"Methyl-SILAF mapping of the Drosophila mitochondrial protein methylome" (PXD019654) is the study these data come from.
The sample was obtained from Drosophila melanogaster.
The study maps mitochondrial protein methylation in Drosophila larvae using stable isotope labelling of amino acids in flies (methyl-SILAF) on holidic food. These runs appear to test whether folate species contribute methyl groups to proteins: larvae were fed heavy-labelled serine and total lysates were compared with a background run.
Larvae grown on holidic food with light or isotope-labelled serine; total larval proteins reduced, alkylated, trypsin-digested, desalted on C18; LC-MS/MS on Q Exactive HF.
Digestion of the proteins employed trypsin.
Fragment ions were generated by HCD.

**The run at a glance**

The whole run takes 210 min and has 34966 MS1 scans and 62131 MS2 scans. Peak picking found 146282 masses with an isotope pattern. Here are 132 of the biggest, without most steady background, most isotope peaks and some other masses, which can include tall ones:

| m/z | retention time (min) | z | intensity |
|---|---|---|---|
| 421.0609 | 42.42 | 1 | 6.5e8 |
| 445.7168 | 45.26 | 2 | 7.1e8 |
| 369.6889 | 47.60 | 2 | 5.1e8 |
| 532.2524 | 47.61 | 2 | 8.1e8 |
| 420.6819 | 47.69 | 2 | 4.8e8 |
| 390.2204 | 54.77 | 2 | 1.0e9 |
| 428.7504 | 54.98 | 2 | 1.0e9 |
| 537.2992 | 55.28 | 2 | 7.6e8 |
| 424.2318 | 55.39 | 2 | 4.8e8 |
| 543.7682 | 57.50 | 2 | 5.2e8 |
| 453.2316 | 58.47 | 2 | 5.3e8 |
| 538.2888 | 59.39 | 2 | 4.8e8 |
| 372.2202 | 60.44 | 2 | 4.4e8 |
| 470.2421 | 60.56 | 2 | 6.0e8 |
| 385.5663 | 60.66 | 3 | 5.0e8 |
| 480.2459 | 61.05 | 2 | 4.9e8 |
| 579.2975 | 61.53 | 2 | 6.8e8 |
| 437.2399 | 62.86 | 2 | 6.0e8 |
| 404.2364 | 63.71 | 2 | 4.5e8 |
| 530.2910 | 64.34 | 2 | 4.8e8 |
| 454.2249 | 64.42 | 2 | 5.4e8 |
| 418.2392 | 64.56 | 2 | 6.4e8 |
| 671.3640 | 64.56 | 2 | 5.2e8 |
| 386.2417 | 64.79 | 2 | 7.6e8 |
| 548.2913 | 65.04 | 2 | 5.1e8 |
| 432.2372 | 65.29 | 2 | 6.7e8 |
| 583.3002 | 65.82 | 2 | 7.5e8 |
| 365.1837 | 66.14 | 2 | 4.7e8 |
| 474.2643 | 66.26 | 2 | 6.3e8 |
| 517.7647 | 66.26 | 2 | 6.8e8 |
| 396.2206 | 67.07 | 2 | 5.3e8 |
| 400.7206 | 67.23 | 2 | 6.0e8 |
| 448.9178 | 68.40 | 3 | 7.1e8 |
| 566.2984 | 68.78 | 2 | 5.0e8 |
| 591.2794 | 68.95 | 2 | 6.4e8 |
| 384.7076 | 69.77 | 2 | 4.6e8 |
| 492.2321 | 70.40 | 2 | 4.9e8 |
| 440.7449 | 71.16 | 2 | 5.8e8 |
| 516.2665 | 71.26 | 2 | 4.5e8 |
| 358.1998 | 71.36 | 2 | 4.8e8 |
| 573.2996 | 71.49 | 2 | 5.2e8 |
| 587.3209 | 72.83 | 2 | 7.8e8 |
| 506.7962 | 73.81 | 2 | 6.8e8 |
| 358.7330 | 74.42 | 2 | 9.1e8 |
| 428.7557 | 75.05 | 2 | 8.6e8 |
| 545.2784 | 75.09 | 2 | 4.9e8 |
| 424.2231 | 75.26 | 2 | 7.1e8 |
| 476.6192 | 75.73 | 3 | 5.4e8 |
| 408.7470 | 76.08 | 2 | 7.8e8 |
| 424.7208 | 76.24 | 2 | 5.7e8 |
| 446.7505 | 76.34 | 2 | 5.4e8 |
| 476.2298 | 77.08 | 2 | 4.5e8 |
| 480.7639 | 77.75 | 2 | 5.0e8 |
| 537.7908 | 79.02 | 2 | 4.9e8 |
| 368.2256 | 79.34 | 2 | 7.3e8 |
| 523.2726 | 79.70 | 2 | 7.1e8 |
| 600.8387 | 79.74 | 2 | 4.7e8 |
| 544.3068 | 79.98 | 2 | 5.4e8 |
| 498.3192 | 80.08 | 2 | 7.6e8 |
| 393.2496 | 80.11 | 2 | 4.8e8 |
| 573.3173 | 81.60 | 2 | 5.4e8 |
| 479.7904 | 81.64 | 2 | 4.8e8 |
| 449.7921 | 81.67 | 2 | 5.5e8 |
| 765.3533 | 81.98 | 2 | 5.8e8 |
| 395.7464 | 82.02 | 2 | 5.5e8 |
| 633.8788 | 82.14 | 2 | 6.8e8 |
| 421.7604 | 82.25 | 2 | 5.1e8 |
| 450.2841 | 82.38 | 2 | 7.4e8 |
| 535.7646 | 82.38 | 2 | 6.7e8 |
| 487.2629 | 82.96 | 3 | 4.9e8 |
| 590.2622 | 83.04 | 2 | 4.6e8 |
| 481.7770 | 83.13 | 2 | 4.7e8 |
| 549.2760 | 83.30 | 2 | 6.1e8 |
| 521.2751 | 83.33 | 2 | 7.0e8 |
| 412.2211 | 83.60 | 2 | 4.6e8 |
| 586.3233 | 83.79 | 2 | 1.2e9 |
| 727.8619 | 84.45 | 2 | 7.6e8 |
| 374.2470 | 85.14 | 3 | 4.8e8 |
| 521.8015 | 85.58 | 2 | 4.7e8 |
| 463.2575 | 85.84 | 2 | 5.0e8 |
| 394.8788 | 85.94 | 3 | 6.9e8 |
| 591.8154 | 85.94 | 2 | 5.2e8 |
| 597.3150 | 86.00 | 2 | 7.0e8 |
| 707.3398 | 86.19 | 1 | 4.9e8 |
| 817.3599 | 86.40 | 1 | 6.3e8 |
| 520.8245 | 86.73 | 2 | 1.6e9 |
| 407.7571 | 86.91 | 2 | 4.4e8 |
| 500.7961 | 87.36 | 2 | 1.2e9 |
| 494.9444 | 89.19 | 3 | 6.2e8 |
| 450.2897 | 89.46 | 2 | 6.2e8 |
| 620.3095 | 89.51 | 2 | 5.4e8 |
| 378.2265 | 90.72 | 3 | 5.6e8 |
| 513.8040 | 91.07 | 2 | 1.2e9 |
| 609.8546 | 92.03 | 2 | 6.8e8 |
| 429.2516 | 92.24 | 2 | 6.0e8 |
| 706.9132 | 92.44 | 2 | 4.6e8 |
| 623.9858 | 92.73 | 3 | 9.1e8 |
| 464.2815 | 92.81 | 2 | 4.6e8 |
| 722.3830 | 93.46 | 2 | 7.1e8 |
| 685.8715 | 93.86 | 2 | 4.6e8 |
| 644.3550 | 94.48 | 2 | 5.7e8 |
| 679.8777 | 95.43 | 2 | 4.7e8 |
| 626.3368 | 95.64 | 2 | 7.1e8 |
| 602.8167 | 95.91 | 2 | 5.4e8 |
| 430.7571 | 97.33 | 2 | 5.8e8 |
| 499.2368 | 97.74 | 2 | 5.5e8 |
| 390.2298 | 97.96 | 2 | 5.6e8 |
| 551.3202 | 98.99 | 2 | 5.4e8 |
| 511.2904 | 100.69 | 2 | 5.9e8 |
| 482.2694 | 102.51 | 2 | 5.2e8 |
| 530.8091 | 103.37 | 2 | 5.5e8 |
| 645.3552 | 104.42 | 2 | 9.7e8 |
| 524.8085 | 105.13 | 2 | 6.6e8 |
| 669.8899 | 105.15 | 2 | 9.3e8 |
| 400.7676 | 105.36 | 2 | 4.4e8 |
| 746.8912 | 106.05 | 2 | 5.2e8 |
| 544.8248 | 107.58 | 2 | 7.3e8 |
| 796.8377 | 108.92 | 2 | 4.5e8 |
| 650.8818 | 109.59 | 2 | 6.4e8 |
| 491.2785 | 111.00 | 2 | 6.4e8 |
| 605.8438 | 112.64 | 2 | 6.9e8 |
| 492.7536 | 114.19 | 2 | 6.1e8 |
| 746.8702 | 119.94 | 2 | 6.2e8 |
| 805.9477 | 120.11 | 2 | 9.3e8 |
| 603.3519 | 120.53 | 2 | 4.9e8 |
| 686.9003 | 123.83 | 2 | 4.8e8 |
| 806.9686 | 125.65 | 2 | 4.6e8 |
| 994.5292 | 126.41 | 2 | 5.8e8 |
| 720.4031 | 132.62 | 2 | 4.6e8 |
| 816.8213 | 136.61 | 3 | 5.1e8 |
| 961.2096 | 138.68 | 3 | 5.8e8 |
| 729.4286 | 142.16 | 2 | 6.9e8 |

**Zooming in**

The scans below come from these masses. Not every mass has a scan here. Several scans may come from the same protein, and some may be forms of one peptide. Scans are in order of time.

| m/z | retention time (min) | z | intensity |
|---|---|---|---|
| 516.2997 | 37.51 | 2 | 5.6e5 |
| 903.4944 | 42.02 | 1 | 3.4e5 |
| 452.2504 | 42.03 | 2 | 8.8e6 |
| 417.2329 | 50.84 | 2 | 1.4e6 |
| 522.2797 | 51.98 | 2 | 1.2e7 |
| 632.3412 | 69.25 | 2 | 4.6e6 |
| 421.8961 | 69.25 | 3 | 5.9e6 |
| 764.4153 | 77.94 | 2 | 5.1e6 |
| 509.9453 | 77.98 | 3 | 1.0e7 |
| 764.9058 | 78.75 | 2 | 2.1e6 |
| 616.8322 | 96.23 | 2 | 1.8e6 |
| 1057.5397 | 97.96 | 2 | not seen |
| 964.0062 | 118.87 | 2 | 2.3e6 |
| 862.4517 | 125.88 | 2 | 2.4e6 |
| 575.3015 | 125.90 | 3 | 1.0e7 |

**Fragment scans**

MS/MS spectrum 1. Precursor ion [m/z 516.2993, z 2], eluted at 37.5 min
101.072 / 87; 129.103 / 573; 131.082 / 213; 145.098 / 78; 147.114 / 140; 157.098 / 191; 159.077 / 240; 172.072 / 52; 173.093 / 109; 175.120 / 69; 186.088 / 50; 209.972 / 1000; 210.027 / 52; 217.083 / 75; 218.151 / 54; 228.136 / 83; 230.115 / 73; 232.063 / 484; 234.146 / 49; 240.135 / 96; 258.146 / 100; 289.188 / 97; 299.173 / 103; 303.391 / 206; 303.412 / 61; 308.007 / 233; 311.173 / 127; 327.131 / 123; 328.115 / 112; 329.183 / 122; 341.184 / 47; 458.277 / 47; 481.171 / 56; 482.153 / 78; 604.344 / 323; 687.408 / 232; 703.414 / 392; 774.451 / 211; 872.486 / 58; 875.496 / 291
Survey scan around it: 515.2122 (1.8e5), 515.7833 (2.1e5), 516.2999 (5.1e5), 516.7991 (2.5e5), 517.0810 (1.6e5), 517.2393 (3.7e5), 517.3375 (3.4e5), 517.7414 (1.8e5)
Peak annotations: 147.114 is y1, 604.344 is y6, 703.414 is y7, 774.451 is y8, 875.496 is y9, 157.098 is b2, 258.146 is b3, 329.183 is b4, 240.135 is b3-H2O, 311.173 is b4-H2O, 129.103 is a2
Proposed peptide: GVTAVSNAGKK
Certainty: confident, 99%

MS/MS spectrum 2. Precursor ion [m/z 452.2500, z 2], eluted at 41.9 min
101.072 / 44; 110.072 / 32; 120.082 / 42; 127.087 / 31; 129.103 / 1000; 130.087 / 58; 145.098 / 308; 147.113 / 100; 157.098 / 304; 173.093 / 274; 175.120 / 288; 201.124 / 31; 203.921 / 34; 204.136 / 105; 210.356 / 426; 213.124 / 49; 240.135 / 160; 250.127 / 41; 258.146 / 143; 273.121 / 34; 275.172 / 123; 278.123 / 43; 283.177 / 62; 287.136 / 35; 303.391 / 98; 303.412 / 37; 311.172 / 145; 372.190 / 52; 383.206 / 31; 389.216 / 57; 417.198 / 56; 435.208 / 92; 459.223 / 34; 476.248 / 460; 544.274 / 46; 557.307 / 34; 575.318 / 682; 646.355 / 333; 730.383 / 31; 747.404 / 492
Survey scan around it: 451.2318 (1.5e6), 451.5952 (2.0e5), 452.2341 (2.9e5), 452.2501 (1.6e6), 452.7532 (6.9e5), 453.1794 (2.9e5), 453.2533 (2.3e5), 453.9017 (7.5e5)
Against scan 1, this peptide measures about 128.10 Da lighter. Recurring here: scan 1's b2, b3 and y1. Shifted by that mass: that scan's y6 to 476.248 (y5 here), y7 to 575.318 (y6 here), y8 to 646.355 (y7 here), y9 to 747.404 (y8 here).
Peak annotations: 147.113 is y1, 204.136 is y2, 275.172 is y3, 389.216 is y4, 476.248 is y5, 575.318 is y6, 646.355 is y7, 747.404 is y8, 157.098 is b2, 258.146 is b3, 130.087 is y1-NH3, 372.190 is y4-NH3, 459.223 is y5-NH3, 557.307 is y6-H2O, 730.383 is y8-NH3, 240.135 is b3-H2O, 311.172 is b4-H2O, 129.103 is a2, 145.098 is internal-TA-CO, 173.093 is internal-TA, 201.124 is internal-VT, 273.121 is internal-SNA
Proposed peptide: GVTAVSNAGK
Certainty: confident, 99%

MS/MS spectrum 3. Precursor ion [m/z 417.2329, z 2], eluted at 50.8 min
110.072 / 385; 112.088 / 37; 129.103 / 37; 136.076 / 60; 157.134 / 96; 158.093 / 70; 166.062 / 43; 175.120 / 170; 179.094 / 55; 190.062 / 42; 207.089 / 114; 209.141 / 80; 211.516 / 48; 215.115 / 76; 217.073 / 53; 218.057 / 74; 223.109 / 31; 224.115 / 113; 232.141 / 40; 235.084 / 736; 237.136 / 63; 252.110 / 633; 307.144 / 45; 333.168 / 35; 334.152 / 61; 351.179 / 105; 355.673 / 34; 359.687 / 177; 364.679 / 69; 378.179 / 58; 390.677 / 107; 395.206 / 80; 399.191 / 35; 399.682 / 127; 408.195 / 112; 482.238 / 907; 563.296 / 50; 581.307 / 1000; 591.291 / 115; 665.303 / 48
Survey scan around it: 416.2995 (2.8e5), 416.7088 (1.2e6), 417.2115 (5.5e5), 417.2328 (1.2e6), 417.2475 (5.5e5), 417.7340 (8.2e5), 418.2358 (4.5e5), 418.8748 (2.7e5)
Peak annotations: 307.144 is y2, 129.103 is y1-H2O, 157.134 is a2
Proposed peptide: AIQTIC(+57.02)K
Certainty: tentative, 60%
Lower-ranked matches: another sequence or form - tentative, 40%

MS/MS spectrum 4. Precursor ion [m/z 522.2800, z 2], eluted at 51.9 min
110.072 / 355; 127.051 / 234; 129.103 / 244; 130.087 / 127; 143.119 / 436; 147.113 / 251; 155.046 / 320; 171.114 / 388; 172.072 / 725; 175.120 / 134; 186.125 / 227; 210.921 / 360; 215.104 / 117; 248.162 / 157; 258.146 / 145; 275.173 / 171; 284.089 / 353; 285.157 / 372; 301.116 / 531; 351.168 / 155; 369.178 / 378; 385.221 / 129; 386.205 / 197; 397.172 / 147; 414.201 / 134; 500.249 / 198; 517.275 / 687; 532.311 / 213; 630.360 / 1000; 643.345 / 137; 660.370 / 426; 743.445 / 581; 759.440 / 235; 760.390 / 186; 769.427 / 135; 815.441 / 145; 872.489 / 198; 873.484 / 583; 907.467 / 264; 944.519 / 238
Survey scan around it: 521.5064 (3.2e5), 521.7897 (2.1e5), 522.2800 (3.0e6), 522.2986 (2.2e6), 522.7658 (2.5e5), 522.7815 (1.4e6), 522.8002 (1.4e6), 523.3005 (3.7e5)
Peak annotations: 147.113 is y1, 275.173 is y2, 517.275 is y4, 630.360 is y5, 743.445 is y6, 872.489 is y7, 172.072 is b2, 301.116 is b3, 414.201 is b4, 129.103 is y1-H2O, 130.087 is y1-NH3, 258.146 is y2-NH3, 385.221 is y3-H2O, 386.205 is y3-NH3, 500.249 is y4-NH3, 155.046 is b2-NH3, 284.089 is b3-NH3, 397.172 is b4-NH3
Proposed peptide: GNELINQQK
Certainty: confident, 99%
Likely also present: VANVQNAVTK [z=2] - 171.114 is b2, 248.162 is y2, 285.157 is b3, 532.311 is y5, 660.370 is y6, 759.440 is y7, 873.484 is y8, 944.519 is y9

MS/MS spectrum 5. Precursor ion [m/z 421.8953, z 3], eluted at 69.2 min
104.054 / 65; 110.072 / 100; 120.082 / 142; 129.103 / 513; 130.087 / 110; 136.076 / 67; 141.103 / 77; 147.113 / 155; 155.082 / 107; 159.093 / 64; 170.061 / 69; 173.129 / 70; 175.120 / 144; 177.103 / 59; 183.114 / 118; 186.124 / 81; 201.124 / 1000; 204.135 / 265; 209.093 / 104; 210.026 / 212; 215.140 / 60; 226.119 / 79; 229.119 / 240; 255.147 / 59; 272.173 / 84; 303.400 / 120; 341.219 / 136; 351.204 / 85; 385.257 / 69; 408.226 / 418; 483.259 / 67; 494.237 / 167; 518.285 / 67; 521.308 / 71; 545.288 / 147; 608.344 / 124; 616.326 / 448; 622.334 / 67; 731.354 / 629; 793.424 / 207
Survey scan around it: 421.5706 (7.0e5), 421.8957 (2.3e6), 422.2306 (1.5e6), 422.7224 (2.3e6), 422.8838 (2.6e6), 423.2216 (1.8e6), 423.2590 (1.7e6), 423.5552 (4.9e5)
Peak annotations: 147.113 is y1, 204.135 is y2, 351.204 is y3, 408.226 is y4, 521.308 is y5, 608.344 is y6, 793.424 is y8, 518.285 is y10²⁺, 229.119 is b2, 129.103 is y1-H2O, 130.087 is y1-NH3, 186.124 is y2-H2O, 201.124 is a2, 120.082 is imm F
Proposed peptide: DLNKGQSIGFGK
Certainty: confident, 99%

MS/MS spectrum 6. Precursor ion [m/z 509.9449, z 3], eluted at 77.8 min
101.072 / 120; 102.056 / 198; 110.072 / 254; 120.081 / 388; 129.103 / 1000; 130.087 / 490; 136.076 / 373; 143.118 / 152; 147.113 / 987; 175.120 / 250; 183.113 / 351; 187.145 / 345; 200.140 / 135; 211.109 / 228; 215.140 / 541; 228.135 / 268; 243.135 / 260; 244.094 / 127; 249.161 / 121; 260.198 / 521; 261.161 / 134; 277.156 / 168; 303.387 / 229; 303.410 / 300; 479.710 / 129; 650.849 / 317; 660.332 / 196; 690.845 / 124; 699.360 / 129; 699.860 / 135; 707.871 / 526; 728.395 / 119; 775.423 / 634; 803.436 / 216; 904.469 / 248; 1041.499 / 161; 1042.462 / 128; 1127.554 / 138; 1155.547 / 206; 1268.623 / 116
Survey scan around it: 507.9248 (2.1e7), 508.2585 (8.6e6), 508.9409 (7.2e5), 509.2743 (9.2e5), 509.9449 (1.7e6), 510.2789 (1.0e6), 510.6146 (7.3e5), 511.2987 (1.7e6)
Peak annotations: 147.113 is y1, 260.198 is y2, 187.145 is y3²⁺, 650.849 is y11²⁺, 707.871 is y12²⁺, 228.135 is b2, 1155.547 is b10, 1268.623 is b11, 129.103 is y1-H2O, 130.087 is y1-NH3, 699.360 is y12-NH3²⁺, 211.109 is b2-NH3, 200.140 is a2, 1127.554 is a10, 102.056 is imm E, 699.860 is y12-NH3²⁺ isotope
Proposed peptide: LNENLDRENGILK
Certainty: fairly confident, 90%

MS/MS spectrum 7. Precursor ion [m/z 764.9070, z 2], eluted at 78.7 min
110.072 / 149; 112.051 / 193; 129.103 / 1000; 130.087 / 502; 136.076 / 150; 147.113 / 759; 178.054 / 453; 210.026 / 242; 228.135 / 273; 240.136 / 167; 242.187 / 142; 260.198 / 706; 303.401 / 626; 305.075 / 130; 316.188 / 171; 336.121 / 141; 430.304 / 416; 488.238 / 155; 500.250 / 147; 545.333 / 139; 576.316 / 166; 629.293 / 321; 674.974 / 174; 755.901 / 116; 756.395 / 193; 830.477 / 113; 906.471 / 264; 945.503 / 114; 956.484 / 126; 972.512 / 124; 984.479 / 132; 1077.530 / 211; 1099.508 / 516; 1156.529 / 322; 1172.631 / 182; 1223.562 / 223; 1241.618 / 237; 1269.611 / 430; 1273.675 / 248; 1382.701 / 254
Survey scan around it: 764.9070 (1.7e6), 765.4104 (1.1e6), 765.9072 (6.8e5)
Relative to scan 6, the neutral mass is about 0.99 Da heavier. The peaks in common include scan 6's b2, y1 and y2. Moved by the same mass: that scan's b10 to 1156.529, b11 to 1269.611.
Peak annotations: 147.113 is y1, 260.198 is y2, 430.304 is y4, 545.333 is y5, 830.477 is y7, 945.503 is y8, 1172.631 is y10, 228.135 is b2, 984.479 is b8, 1099.508 is b9, 1156.529 is b10, 1269.611 is b11, 1382.701 is b12, 129.103 is y1-H2O, 130.087 is y1-NH3, 242.187 is y2-H2O, 956.484 is a8, 1241.618 is a11, 755.901 is parent-H2O²⁺, 756.395 is parent-NH3²⁺
Proposed peptide: LNENLDREN(+0.98)GILK
Certainty: confident, 99%

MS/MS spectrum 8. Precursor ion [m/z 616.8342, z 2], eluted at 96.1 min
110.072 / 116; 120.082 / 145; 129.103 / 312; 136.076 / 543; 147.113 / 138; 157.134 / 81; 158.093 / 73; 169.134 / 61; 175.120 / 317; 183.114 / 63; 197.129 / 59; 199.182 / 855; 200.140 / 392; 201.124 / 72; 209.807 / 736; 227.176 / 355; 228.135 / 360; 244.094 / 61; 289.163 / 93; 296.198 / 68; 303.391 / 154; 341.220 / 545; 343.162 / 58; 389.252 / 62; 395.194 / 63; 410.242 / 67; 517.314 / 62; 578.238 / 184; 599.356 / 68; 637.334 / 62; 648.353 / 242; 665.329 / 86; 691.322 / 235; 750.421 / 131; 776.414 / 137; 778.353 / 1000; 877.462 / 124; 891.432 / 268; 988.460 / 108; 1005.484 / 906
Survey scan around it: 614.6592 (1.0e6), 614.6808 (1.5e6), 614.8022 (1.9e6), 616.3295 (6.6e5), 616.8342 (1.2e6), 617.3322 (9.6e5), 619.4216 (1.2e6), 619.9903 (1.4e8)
Peak annotations: 175.120 is y1, 289.163 is y2, 578.238 is y4, 691.322 is y5, 778.353 is y6, 891.432 is y7, 1005.484 is y8, 227.176 is b2, 341.220 is b3, 158.093 is y1-NH3, 988.460 is y8-NH3, 199.182 is a2, 183.114 is internal-IS-H2O, 200.140 is internal-IN-CO, 201.124 is internal-IS, 228.135 is internal-IN, 244.094 is internal-EN
Proposed peptide: LINISLC(+57.02)ENR picked at isotope +1
Certainty: confident, 99%

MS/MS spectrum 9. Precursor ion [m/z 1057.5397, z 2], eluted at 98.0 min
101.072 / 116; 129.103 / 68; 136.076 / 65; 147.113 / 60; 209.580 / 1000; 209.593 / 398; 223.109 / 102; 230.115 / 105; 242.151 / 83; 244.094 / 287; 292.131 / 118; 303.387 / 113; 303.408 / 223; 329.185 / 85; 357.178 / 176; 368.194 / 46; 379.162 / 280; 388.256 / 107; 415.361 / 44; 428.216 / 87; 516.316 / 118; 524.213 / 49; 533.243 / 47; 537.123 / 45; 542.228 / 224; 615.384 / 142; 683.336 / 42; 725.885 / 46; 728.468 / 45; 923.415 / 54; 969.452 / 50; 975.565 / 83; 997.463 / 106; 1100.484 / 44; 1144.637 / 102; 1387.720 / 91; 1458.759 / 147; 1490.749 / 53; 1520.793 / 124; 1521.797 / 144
Peak annotations: 147.113 is y1, 388.256 is y3, 516.316 is y4, 615.384 is y5, 728.468 is y6, 1144.637 is y10, 1387.720 is y12, 1458.759 is y13, 379.162 is b3, 542.228 is b4, 129.103 is y1-H2O, 524.213 is b4-H2O, 223.109 is a2, 428.216 is internal-IANE, 101.072 is imm Q, 136.076 is imm Y
Proposed peptide: SYQYIANETNSNIVQLQK picked at isotope +1
Certainty: confident, 99%

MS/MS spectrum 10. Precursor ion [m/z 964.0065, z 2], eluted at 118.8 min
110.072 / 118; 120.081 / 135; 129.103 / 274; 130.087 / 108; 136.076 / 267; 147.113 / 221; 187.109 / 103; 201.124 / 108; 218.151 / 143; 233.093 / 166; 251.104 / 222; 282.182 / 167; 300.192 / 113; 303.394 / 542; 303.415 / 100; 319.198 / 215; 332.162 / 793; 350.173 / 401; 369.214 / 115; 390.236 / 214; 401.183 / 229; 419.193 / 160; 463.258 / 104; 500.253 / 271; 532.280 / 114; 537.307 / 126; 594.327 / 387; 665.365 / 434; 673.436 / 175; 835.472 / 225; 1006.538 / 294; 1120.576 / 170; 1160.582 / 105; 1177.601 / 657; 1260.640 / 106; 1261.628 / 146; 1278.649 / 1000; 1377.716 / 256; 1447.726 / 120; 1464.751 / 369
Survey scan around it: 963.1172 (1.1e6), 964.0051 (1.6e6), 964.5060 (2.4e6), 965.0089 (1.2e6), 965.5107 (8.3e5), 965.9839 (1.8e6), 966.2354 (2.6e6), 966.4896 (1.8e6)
Peak annotations: 147.113 is y1, 218.151 is y2, 319.198 is y3, 390.236 is y4, 537.307 is y5, 594.327 is y6, 665.365 is y7, 835.472 is y9, 1006.538 is y11, 1120.576 is y12, 1177.601 is y13, 1278.649 is y14, 1377.716 is y15, 1464.751 is y16, 251.104 is b2, 350.173 is b3, 463.258 is b4, 129.103 is y1-H2O, 130.087 is y1-NH3, 201.124 is y2-NH3, 1160.582 is y13-NH3, 1260.640 is y14-H2O, 1261.628 is y14-NH3, 1447.726 is y16-NH3, 233.093 is b2-H2O, 332.162 is b3-H2O, 532.280 is b5-H2O, 187.109 is internal-SV, 282.182 is internal-SVL-H2O, 300.192 is internal-SVL, 120.081 is imm F, 136.076 is imm Y
Proposed peptide: YSVLSVTGNGNGLAGFATAK
Certainty: confident, 99%

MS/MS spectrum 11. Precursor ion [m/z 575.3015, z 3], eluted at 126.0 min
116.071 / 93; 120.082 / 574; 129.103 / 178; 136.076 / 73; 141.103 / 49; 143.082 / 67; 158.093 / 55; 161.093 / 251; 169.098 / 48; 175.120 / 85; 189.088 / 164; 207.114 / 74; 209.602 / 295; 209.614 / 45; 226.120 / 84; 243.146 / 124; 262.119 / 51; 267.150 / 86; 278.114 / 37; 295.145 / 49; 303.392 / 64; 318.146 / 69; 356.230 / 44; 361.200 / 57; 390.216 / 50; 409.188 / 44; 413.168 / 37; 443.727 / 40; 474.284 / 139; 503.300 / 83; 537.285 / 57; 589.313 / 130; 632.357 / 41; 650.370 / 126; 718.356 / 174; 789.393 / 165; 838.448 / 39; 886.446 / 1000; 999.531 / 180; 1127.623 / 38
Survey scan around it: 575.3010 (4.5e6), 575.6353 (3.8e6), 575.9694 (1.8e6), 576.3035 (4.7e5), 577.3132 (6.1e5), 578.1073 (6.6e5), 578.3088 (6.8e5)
Peak annotations: 175.120 is y1, 361.200 is y2, 474.284 is y3, 589.313 is y4, 718.356 is y5, 789.393 is y6, 886.446 is y7, 443.727 is y7²⁺, 999.531 is y8, 1127.623 is y9, 189.088 is b2, 838.448 is b7, 158.093 is y1-NH3, 318.146 is b3-H2O, 161.093 is a2, 141.103 is internal-PA-CO, 169.098 is internal-PA, 243.146 is internal-NK, 262.119 is internal-FN, 267.150 is internal-FF-CO, 295.145 is internal-FF, 356.230 is internal-NKL, 390.216 is internal-FNK, 409.188 is internal-FFN, 413.168 is internal-PAED, 503.300 is internal-FNKL, 537.285 is internal-FFNK, 120.082 is imm F
Proposed peptide: TSFFNKLPAEDIWR
Certainty: confident, 99%

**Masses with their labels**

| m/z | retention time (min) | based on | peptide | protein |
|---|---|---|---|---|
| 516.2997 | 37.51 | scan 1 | GVTAVSNAGKK | mRpS5 |
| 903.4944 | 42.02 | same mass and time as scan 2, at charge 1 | GVTAVSNAGK | mRpS5 |
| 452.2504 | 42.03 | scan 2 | GVTAVSNAGK | mRpS5 |
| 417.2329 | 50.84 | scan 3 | AIQTIC(+57.02)K (uncertain) | mRpS5, if the peptide is right |
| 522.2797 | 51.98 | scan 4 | GNELINQQK | mRpS5 |
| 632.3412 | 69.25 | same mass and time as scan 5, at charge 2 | DLNKGQSIGFGK | mRpS5 |
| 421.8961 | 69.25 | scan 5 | DLNKGQSIGFGK | mRpS5 |
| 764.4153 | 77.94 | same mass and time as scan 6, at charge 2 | LNENLDRENGILK | mRpS5 |
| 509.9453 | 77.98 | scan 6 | LNENLDRENGILK | mRpS5 |
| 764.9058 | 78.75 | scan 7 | LNENLDREN(+0.98)GILK | mRpS5 |
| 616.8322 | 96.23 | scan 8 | LINISLC(+57.02)ENR picked at isotope +1 | mRpS5 |
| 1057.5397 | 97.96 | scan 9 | SYQYIANETNSNIVQLQK picked at isotope +1 | mRpS5 |
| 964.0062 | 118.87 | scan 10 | YSVLSVTGNGNGLAGFATAK | mRpS5 |
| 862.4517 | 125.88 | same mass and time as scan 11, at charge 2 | TSFFNKLPAEDIWR | mRpS5 |
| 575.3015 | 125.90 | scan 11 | TSFFNKLPAEDIWR | mRpS5 |

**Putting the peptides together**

- Scans 1, 2, 4, 5, 6, 7, 8, 9, 10 and 11: 9 peptides of Small ribosomal subunit protein uS5m (mRpS5, Q8SYP9). These scans cover residues 42-66, 80-91, 106-127, 194-213, 232-241 and 311-328 of its 407 residues. Scan 3 may belong here too.